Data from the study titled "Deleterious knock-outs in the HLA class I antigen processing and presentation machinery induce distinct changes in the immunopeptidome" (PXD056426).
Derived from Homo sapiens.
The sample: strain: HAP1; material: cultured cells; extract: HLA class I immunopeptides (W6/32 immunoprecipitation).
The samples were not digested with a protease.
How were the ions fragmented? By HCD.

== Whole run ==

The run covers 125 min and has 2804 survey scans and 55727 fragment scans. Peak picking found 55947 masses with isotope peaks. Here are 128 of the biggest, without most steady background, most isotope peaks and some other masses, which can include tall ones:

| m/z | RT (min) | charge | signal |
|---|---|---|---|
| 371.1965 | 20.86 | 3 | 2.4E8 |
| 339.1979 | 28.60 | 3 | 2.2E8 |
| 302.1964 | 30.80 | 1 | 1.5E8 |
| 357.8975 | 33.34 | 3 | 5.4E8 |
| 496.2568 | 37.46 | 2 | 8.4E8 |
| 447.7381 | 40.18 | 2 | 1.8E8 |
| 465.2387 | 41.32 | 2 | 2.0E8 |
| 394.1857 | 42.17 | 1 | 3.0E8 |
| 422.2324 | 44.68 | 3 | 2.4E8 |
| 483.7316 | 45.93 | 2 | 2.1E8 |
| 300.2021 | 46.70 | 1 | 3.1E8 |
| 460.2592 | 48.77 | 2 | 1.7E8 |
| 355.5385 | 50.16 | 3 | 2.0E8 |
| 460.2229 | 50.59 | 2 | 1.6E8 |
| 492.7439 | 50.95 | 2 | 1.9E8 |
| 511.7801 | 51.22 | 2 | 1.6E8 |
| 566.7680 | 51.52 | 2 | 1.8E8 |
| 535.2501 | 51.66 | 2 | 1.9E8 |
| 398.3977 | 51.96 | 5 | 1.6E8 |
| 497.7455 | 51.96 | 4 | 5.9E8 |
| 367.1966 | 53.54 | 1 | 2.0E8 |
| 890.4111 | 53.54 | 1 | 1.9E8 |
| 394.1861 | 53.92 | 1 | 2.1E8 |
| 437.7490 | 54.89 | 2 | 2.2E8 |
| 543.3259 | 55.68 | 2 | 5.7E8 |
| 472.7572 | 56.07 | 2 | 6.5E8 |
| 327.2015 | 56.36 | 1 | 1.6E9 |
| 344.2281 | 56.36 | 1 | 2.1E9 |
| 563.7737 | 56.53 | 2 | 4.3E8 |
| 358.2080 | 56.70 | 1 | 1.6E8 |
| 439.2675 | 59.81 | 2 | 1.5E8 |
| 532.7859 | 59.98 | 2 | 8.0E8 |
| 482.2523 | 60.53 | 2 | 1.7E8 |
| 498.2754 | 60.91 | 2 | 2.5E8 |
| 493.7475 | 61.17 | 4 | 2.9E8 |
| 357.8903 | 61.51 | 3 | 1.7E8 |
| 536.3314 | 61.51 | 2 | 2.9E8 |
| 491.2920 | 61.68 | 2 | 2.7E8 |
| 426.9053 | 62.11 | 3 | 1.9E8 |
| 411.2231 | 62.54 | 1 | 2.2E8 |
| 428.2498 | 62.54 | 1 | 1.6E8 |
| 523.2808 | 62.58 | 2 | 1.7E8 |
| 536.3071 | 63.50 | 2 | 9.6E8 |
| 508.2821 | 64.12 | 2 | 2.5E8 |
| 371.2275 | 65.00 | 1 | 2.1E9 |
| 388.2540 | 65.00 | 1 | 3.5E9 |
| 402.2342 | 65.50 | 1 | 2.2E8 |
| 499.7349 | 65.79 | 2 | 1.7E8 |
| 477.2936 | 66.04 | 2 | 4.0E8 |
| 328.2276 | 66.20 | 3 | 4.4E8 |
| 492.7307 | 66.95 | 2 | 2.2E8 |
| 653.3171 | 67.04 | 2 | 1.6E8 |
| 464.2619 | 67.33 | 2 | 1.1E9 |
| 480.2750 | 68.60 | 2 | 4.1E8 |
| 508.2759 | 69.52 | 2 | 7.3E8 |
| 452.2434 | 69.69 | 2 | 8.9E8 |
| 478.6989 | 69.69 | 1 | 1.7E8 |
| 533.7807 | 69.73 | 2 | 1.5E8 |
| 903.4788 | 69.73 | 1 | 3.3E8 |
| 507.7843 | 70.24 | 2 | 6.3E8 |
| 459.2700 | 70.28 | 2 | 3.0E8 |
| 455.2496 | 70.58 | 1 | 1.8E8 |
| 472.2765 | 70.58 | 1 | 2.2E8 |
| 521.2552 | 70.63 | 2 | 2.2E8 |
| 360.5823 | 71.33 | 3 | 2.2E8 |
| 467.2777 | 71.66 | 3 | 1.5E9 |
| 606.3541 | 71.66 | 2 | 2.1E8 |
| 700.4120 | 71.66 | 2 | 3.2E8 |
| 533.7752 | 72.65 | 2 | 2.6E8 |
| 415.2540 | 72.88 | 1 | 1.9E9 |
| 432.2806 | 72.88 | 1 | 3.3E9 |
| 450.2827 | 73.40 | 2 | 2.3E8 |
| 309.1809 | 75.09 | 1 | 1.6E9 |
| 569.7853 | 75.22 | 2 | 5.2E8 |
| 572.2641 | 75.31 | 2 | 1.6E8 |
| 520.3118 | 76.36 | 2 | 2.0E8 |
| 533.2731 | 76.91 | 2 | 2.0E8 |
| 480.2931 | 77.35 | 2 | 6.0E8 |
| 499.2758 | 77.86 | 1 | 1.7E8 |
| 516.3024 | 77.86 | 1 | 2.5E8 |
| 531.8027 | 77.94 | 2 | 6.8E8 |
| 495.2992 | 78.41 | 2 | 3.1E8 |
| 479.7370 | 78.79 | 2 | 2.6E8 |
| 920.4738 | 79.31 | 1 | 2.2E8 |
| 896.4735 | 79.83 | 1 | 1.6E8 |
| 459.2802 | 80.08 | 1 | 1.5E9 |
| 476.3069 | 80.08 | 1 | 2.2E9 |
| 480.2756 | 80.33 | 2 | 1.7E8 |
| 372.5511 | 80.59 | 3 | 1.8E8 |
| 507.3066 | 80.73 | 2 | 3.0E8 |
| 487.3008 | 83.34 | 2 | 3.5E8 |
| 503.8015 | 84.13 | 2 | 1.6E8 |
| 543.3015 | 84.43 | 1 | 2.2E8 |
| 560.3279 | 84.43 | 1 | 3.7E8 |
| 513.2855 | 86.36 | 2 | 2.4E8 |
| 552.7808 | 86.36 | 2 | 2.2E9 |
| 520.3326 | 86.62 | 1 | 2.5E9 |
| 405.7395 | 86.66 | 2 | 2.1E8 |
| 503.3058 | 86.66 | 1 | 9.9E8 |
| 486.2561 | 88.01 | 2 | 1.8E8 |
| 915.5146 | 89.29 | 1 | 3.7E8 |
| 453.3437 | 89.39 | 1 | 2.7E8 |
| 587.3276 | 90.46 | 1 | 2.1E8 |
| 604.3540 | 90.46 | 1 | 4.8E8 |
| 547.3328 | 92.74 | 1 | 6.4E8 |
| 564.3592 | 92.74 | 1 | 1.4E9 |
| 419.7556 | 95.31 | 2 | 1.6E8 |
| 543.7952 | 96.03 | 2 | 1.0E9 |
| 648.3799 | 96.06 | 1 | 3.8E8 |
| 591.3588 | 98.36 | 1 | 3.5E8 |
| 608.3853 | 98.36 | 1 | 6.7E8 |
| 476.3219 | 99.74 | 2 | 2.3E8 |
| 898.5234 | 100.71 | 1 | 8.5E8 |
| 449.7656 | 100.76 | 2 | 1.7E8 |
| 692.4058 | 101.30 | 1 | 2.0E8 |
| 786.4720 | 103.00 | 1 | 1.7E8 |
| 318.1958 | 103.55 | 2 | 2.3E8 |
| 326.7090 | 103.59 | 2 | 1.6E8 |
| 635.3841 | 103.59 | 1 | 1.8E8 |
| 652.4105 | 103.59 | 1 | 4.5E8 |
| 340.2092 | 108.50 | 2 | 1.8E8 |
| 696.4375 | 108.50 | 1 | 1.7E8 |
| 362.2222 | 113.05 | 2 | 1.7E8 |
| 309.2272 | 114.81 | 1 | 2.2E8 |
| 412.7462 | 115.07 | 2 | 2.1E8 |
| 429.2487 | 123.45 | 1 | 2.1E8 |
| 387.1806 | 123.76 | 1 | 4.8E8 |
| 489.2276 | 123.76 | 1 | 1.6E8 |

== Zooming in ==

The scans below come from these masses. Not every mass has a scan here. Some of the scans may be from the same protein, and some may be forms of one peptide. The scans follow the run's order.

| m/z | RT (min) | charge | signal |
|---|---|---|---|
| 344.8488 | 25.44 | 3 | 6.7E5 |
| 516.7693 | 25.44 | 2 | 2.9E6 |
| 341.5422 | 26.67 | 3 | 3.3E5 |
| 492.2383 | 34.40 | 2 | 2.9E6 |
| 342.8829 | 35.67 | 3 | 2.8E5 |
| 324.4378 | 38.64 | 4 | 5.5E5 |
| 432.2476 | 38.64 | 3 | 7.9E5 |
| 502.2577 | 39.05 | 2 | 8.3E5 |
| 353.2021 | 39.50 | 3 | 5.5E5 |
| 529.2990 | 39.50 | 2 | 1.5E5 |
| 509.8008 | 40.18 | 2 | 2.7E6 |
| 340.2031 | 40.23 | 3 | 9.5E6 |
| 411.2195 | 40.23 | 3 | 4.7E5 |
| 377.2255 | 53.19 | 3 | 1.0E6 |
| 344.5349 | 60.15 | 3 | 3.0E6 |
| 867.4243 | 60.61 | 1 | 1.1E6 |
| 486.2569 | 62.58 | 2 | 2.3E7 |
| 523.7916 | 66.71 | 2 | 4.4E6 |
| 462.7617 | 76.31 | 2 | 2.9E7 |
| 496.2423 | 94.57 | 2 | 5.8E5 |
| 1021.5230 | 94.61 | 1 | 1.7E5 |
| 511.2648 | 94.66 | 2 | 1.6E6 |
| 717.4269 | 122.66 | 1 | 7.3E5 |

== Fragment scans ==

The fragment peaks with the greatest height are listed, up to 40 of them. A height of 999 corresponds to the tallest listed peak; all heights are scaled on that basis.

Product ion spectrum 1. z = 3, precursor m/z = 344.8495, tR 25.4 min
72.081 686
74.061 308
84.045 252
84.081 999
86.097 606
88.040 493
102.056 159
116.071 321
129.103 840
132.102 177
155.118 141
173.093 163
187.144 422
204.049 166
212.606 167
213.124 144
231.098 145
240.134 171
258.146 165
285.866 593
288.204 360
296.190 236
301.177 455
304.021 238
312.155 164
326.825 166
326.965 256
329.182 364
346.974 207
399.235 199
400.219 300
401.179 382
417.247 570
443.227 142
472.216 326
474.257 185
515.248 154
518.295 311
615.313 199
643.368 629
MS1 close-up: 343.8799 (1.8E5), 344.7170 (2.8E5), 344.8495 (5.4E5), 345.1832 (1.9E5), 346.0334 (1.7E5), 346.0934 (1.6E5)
Proposed sequence: KEAADTERL 0.99
From: Cytoskeleton-associated protein 4 (CKAP4, Q07065)
Interpreted peaks: 74.061 -> immonium T; 84.045 -> immonium E-H2O; 84.081 -> immonium K-NH3; 86.097 -> immonium L/I; 88.040 -> immonium D; 102.056 -> immonium E; 132.102 -> y1; 240.134 -> b2-H2O; 258.146 -> b2; 288.204 -> y2; 312.155 -> b3-NH3; 329.182 -> b3; 399.235 -> y3-H2O; 400.219 -> b4; 417.247 -> y3; 515.248 -> b5; 518.295 -> y4; 615.313 -> y5-H2O

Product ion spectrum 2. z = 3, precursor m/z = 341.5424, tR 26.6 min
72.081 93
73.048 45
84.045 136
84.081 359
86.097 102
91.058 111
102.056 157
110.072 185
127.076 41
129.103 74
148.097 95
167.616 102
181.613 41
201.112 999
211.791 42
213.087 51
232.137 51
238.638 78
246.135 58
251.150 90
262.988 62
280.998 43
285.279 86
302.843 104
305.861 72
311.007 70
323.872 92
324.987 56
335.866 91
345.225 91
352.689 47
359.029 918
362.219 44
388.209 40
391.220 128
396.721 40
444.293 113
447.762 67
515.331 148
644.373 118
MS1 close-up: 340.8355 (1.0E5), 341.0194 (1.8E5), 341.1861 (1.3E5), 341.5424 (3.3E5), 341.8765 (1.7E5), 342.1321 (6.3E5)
Proposed sequence: KLHEAVRAV 0.99
From: Cullin-4A (CUL4A, Q13619)
Interpreted peaks: 72.081 -> immonium V; 84.045 -> immonium E-H2O; 84.081 -> immonium K-NH3; 86.097 -> immonium L/I; 102.056 -> immonium E; 110.072 -> immonium H; 181.613 -> b3-NH3^2; 246.135 -> b4-NH3^2; 335.866 -> precursor-NH3^3; 345.225 -> y3; 362.219 -> b3-NH3; 391.220 -> y7^2; 444.293 -> y4; 447.762 -> y8^2; 515.331 -> y5; 644.373 -> y6

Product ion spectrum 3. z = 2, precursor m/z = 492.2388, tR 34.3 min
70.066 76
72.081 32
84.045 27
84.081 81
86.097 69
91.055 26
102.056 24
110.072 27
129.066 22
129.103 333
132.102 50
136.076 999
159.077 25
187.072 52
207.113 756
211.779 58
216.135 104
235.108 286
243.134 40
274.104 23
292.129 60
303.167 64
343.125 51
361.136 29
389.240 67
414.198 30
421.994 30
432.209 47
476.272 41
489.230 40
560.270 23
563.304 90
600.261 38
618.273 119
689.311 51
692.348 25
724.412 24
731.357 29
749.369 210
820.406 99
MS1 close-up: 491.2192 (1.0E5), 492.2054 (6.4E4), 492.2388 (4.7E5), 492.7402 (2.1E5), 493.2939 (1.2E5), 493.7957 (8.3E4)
Proposed sequence: YAGESSKEL 0.99
From: Protein TANC2 (TANC2, Q9HCD6)
Interpreted peaks: 84.045 -> immonium E-H2O; 84.081 -> immonium K-NH3; 86.097 -> immonium L/I; 102.056 -> immonium E; 129.066 -> int(AG); 132.102 -> y1; 136.076 -> immonium Y; 159.077 -> int(GE-CO); 187.072 -> int(GE); 207.113 -> a2; 216.135 -> int(SK); 235.108 -> b2; 243.134 -> y2-H2O; 274.104 -> int(GES); 292.129 -> b3; 303.167 -> int(SSK); 361.136 -> int(GESS); 389.240 -> y3; 432.209 -> int(ESSK); 476.272 -> y4; 563.304 -> y5; 692.348 -> y6; 731.357 -> y7-H2O; 749.369 -> y7; 820.406 -> y8

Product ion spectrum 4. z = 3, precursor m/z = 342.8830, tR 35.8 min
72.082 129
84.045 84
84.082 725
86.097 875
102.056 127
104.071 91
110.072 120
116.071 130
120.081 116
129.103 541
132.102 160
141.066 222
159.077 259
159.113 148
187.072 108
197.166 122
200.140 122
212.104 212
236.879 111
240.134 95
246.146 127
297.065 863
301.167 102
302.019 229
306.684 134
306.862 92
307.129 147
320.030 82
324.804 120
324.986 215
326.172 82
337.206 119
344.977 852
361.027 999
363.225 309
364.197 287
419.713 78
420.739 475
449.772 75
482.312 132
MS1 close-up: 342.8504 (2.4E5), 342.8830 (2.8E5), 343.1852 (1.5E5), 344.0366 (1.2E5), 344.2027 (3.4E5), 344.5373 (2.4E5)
Proposed sequence: KLSSHLKTL 0.65
From: Protein TANC2 (TANC2, Q9HCD6), if the peptide is right
Interpreted peaks: 84.082 -> immonium K-NH3; 86.097 -> immonium L/I; 110.072 -> immonium H; 132.102 -> y1; 337.206 -> precursor-NH3^3; 449.772 -> y8^2

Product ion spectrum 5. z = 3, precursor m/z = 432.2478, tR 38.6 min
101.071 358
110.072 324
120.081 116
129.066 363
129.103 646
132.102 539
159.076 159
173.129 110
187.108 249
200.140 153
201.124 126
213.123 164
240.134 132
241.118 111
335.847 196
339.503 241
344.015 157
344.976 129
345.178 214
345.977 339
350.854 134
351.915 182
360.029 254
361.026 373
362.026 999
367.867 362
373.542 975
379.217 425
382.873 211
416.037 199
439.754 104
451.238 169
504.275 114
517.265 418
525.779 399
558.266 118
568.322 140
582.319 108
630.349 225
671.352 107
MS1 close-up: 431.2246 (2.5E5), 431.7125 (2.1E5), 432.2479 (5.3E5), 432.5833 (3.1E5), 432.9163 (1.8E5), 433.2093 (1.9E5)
Proposed sequence: KEYHIKHNIL 0.90
From: Histone acetyltransferase KAT2A (KAT2A, Q92830)
Interpreted peaks: 110.072 -> immonium H; 132.102 -> y1; 240.134 -> b2-H2O; 241.118 -> b2-NH3; 517.265 -> b8-NH3^2; 525.779 -> b8^2; 558.266 -> b4; 582.319 -> b9^2; 671.352 -> b5

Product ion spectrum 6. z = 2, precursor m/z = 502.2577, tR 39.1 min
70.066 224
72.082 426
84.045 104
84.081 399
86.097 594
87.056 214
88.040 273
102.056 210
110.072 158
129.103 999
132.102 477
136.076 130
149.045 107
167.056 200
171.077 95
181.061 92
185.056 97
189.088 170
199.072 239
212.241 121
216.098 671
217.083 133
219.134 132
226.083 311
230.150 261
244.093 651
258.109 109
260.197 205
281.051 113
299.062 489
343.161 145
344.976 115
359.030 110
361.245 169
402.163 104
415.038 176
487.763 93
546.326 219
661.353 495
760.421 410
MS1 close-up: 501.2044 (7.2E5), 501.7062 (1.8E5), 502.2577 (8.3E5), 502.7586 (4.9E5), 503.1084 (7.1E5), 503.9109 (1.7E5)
Proposed sequence: NEVDGQTKL 0.99
From: WD repeat-containing protein 44 (WDR44, Q5JSH3)
Interpreted peaks: 72.082 -> immonium V; 84.045 -> immonium E-H2O; 84.081 -> immonium K-NH3; 86.097 -> immonium L/I; 87.056 -> a1; 88.040 -> immonium D; 102.056 -> immonium E; 132.102 -> y1; 216.098 -> a2; 226.083 -> b2-H2O; 230.150 -> int(TK); 244.093 -> b2; 260.197 -> y2; 343.161 -> b3; 361.245 -> y3; 402.163 -> int(DGQT); 546.326 -> y5; 661.353 -> y6; 760.421 -> y7

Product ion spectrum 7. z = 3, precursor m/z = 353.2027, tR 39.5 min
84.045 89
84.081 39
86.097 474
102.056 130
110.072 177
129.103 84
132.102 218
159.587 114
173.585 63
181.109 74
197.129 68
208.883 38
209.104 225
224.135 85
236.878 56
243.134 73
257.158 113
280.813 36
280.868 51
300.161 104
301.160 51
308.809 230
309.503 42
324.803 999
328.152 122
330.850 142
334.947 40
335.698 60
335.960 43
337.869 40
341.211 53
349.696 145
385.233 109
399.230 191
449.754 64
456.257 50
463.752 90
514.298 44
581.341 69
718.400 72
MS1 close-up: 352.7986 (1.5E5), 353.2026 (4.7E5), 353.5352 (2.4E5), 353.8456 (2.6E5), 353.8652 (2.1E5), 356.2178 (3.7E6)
Proposed sequence: HAHPRVVEL 0.99
From: Protein lin-7 homolog B (LIN7B, Q9HAP6)
Interpreted peaks: 84.045 -> immonium E-H2O; 86.097 -> immonium L/I; 102.056 -> immonium E; 110.072 -> immonium H; 132.102 -> y1; 173.585 -> b3^2; 181.109 -> a2; 209.104 -> b2; 243.134 -> y2-H2O; 300.161 -> b5^2; 328.152 -> b3-H2O; 349.696 -> b6^2; 399.230 -> b7^2; 463.752 -> b8^2; 581.341 -> int(PRVVE)

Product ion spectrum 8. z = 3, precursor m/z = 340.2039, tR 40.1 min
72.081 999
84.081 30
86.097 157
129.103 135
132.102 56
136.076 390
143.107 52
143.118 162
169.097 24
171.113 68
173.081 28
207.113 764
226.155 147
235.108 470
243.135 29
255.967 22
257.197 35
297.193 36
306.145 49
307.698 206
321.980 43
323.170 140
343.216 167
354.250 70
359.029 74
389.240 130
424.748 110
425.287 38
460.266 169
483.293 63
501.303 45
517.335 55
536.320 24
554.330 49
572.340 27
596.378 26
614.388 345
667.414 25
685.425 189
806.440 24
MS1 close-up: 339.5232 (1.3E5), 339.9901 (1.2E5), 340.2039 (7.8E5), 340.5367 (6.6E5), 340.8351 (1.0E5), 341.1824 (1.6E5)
Proposed sequence: VAYAPKKEL 0.99
From: DNA repair protein RAD51 homolog 1 (RAD51, Q06609)
Interpreted peaks: 72.081 -> immonium V; 84.081 -> immonium K-NH3; 86.097 -> immonium L/I; 132.102 -> y1; 136.076 -> immonium Y; 143.118 -> a2; 169.097 -> int(AP); 171.113 -> b2; 207.113 -> int(AY-CO); 226.155 -> int(PK); 235.108 -> int(AY); 243.135 -> y2-H2O; 257.197 -> int(KK); 297.193 -> int(APK); 306.145 -> int(AYA); 307.698 -> y5^2; 343.216 -> y6^2; 354.250 -> int(PKK); 389.240 -> y3; 424.748 -> y7^2; 425.287 -> int(APKK); 460.266 -> y8^2; 483.293 -> int(PKKE); 517.335 -> y4; 596.378 -> y5-H2O; 614.388 -> y5; 667.414 -> y6-H2O; 685.425 -> y6

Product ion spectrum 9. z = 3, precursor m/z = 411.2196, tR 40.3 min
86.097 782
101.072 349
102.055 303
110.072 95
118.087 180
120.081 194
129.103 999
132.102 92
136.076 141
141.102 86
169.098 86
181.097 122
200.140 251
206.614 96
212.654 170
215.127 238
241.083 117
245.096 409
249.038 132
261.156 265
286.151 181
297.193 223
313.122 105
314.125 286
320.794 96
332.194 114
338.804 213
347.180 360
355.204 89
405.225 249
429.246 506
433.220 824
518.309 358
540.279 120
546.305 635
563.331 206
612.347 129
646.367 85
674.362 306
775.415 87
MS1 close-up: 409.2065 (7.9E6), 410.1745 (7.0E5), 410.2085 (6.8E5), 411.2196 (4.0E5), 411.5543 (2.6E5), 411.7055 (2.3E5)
Proposed sequence: REFIQEPAKN 0.99
From: Protein arginine N-methyltransferase 5 (PRMT5, O14744)
Interpreted peaks: 86.097 -> immonium L/I; 101.072 -> immonium Q; 102.055 -> immonium E; 120.081 -> immonium F; 141.102 -> int(PA-CO); 169.098 -> int(PA); 200.140 -> int(AK); 206.614 -> y4-NH3^2; 215.127 -> y4^2; 261.156 -> y2; 286.151 -> b2; 297.193 -> int(PAK); 332.194 -> y3; 405.225 -> a3; 429.246 -> y4; 433.220 -> b3; 518.309 -> a4; 540.279 -> y5-H2O; 546.305 -> b4; 646.367 -> a5; 674.362 -> b5

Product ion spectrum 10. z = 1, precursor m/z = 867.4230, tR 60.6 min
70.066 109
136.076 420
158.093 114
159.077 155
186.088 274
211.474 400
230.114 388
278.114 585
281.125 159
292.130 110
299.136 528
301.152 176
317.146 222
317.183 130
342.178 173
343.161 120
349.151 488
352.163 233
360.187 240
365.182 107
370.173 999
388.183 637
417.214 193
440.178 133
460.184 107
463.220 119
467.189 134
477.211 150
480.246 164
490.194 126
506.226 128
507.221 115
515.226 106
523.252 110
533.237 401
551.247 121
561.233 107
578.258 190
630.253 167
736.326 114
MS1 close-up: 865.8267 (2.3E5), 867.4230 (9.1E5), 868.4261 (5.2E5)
Proposed sequence: SATGAYNAL 0.90 or TSQAYNAL 0.10
Different peptides fit this precursor.
From: Vacuolar protein sorting-associated protein 29 (VPS29, Q9UBQ0)
Interpreted peaks (first sequence): 136.076 -> immonium Y; 158.093 -> int(NA-CO); 159.077 -> b2; 186.088 -> int(NA); 230.114 -> int(ATG); 278.114 -> int(YN); 292.130 -> int(GAY); 299.136 -> b4-H2O; 301.152 -> int(ATGA); 317.146 -> b4; 317.183 -> y3; 349.151 -> int(AYN); 360.187 -> a5; 370.173 -> b5-H2O; 388.183 -> b5; 463.220 -> y4-NH3; 480.246 -> y4; 523.252 -> a6; 533.237 -> b6-H2O; 551.247 -> b6; 736.326 -> b8

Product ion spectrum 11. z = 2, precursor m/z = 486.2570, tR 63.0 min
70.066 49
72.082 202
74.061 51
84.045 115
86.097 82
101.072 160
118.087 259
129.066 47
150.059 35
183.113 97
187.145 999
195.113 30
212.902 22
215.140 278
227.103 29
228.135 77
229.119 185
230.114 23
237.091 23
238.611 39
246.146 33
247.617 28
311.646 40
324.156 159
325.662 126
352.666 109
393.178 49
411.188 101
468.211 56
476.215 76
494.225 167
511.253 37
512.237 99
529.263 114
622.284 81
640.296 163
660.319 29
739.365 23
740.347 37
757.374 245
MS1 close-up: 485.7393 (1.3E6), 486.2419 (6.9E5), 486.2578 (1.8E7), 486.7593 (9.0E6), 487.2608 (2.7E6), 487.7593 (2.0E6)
Proposed sequence: TLPPESTQV 0.99
From: Deoxyhypusine synthase (DHPS, P49366)
Interpreted peaks: 70.066 -> immonium P; 72.082 -> immonium V; 74.061 -> a1; 84.045 -> immonium E-H2O; 86.097 -> immonium L/I; 101.072 -> immonium Q; 118.087 -> y1; 187.145 -> a2; 195.113 -> int(PP); 215.140 -> b2; 227.103 -> int(PE); 228.135 -> y2-H2O; 229.119 -> y2-NH3; 230.114 -> int(TQ); 246.146 -> y2; 324.156 -> int(PPE); 411.188 -> int(PPES); 512.237 -> int(PPEST); 640.296 -> int(PPESTQ); 660.319 -> y6; 739.365 -> y7-H2O; 740.347 -> y7-NH3; 757.374 -> y7

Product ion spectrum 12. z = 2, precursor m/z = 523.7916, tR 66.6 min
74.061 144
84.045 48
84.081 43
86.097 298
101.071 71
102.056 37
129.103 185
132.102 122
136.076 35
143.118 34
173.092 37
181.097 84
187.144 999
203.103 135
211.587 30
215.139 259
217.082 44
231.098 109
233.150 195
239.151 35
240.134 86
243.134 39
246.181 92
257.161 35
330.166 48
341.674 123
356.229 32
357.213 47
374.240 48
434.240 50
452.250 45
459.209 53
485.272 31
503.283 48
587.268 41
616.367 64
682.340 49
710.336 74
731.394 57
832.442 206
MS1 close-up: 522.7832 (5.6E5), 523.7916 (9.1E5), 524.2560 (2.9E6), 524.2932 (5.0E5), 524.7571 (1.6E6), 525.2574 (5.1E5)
Proposed sequence: TLTDIEQKV 0.99
From: E3 ubiquitin-protein ligase TRIM62 (TRIM62, Q9BVG3)
Interpreted peaks: 74.061 -> a1; 84.045 -> immonium E-H2O; 84.081 -> immonium K-NH3; 86.097 -> immonium L/I; 101.071 -> immonium Q; 102.056 -> immonium E; 187.144 -> a2; 215.139 -> b2; 217.082 -> int(TD); 243.134 -> int(IE); 246.181 -> y2; 257.161 -> int(QK); 330.166 -> int(LTD); 356.229 -> y3-H2O; 357.213 -> y3-NH3; 374.240 -> y3; 459.209 -> int(TDIE); 485.272 -> y4-H2O; 503.283 -> y4; 616.367 -> y5; 731.394 -> y6; 832.442 -> y7

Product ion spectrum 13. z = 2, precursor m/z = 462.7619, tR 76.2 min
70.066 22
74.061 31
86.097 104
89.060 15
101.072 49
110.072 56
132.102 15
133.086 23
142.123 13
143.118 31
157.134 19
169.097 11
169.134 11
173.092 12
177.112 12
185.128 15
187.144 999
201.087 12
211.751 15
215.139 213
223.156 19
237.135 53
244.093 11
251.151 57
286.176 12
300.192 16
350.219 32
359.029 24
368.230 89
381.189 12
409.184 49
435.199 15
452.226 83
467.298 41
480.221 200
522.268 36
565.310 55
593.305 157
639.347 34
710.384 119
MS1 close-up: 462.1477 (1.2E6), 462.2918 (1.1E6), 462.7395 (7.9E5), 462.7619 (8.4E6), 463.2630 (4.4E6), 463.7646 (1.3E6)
Proposed sequence: TLAGDVHIV 0.98
From: Vacuolar protein sorting-associated protein 29 (VPS29, Q9UBQ0)
Interpreted peaks: 74.061 -> a1; 86.097 -> immonium L/I; 110.072 -> immonium H; 157.134 -> int(LA-CO); 185.128 -> int(LA); 187.144 -> a2; 215.139 -> b2; 223.156 -> int(HI-CO); 237.135 -> int(VH); 244.093 -> int(AGD); 251.151 -> int(HI); 286.176 -> b3; 350.219 -> y3-H2O; 368.230 -> y3; 409.184 -> int(GDVH); 467.298 -> y4; 639.347 -> y6; 710.384 -> y7

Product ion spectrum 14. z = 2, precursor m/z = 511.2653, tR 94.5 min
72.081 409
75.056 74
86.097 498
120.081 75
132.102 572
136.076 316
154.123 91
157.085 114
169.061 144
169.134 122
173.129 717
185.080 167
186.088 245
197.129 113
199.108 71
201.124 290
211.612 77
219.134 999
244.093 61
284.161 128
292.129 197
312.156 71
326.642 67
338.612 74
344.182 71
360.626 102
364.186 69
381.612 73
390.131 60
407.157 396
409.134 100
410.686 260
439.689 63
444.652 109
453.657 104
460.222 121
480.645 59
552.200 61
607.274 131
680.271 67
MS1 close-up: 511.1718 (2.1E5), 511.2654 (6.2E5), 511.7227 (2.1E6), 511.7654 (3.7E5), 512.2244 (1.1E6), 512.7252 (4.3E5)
Proposed sequence: SIYQDPVSL 0.99
From: E3 ubiquitin-protein ligase TRIM62 (TRIM62, Q9BVG3)
Interpreted peaks: 72.081 -> immonium V; 86.097 -> immonium L/I; 132.102 -> y1; 136.076 -> immonium Y; 169.134 -> int(PV-CO); 173.129 -> a2; 197.129 -> int(PV); 201.124 -> b2; 219.134 -> y2; 244.093 -> int(QD); 284.161 -> int(PVS); 292.129 -> int(YQ); 312.156 -> int(DPV); 364.186 -> b3; 407.157 -> int(YQD); 607.274 -> b5

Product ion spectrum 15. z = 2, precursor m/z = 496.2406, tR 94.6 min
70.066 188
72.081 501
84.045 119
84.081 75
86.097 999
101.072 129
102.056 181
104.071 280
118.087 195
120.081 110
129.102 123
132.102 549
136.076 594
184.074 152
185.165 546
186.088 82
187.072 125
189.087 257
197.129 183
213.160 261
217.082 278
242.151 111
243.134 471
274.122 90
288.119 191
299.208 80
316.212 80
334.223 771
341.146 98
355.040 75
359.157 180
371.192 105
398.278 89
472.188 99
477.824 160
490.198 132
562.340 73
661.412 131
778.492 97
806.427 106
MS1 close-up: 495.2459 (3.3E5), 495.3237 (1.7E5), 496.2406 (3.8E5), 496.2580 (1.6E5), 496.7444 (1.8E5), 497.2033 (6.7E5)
Proposed sequence: SEAAMLQEL 0.98
From: Protein arginine N-methyltransferase 5 (PRMT5, O14744)
Interpreted peaks: 84.045 -> immonium E-H2O; 86.097 -> immonium L/I; 101.072 -> immonium Q; 102.056 -> immonium E; 132.102 -> y1; 189.087 -> a2; 217.082 -> b2; 243.134 -> y2-H2O; 274.122 -> int(AAM); 288.119 -> b3; 341.146 -> b4-H2O; 359.157 -> b4; 371.192 -> y3-H2O; 472.188 -> b5-H2O; 490.198 -> b5

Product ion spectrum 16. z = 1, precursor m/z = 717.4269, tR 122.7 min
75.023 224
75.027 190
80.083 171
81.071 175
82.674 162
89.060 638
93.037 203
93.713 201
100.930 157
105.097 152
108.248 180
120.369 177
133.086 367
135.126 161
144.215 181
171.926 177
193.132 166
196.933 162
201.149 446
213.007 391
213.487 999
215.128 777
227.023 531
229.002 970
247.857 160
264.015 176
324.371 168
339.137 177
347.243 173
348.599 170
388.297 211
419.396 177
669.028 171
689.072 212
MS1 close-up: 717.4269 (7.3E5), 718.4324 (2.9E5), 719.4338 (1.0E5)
Proposed sequence: GAGGSKKL 0.60
From: Cullin-4A (CUL4A, Q13619), if the peptide is right
Interpreted peaks: 388.297 -> y3

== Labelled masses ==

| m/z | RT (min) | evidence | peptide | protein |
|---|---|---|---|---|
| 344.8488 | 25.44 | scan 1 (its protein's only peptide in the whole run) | KEAADTERL | CKAP4 (rests on one peptide) |
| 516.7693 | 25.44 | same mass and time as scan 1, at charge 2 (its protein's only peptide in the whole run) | KEAADTERL | CKAP4 (rests on one peptide) |
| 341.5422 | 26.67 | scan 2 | KLHEAVRAV | CUL4A |
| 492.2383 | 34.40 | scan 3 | YAGESSKEL | TANC2 |
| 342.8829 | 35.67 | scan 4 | KLSSHLKTL (uncertain) | TANC2, if the peptide is right |
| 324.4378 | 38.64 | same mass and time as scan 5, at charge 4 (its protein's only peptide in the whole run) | KEYHIKHNIL | KAT2A (rests on one peptide) |
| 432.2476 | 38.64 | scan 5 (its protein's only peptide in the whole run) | KEYHIKHNIL | KAT2A (rests on one peptide) |
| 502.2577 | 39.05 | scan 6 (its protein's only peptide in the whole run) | NEVDGQTKL | WDR44 (rests on one peptide) |
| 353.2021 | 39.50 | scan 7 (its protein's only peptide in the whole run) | HAHPRVVEL | LIN7B (rests on one peptide) |
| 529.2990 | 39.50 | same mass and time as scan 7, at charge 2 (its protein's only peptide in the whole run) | HAHPRVVEL | LIN7B (rests on one peptide) |
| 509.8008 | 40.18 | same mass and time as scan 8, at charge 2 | VAYAPKKEL | RAD51 |
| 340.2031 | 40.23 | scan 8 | VAYAPKKEL | RAD51 |
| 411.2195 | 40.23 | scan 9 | REFIQEPAKN | PRMT5 |
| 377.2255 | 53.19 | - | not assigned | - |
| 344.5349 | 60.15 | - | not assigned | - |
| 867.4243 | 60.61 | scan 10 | SATGAYNAL | VPS29 |
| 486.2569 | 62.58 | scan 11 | TLPPESTQV | DHPS |
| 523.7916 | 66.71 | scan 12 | TLTDIEQKV | TRIM62 |
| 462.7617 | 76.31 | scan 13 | TLAGDVHIV | VPS29 |
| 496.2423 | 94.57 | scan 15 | SEAAMLQEL | PRMT5 |
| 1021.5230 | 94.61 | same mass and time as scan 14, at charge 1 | SIYQDPVSL | TRIM62 |
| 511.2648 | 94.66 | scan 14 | SIYQDPVSL | TRIM62 |
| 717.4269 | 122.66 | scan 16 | GAGGSKKL (uncertain) | CUL4A, if the peptide is right |

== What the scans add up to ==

- Scans 9 and 15: 2 peptides of Protein arginine N-methyltransferase 5 (PRMT5, O14744). These scans cover residues 52-61 and 103-111 of its 637 residues.
- Scans 10 and 13: 2 peptides of Vacuolar protein sorting-associated protein 29 (VPS29, Q9UBQ0). These scans cover residues 51-59 and 134-142 of its 182 residues.
- Scans 12 and 14: 2 peptides of E3 ubiquitin-protein ligase TRIM62 (TRIM62, Q9BVG3). These scans cover residues 16-24 and 207-215 of its 475 residues.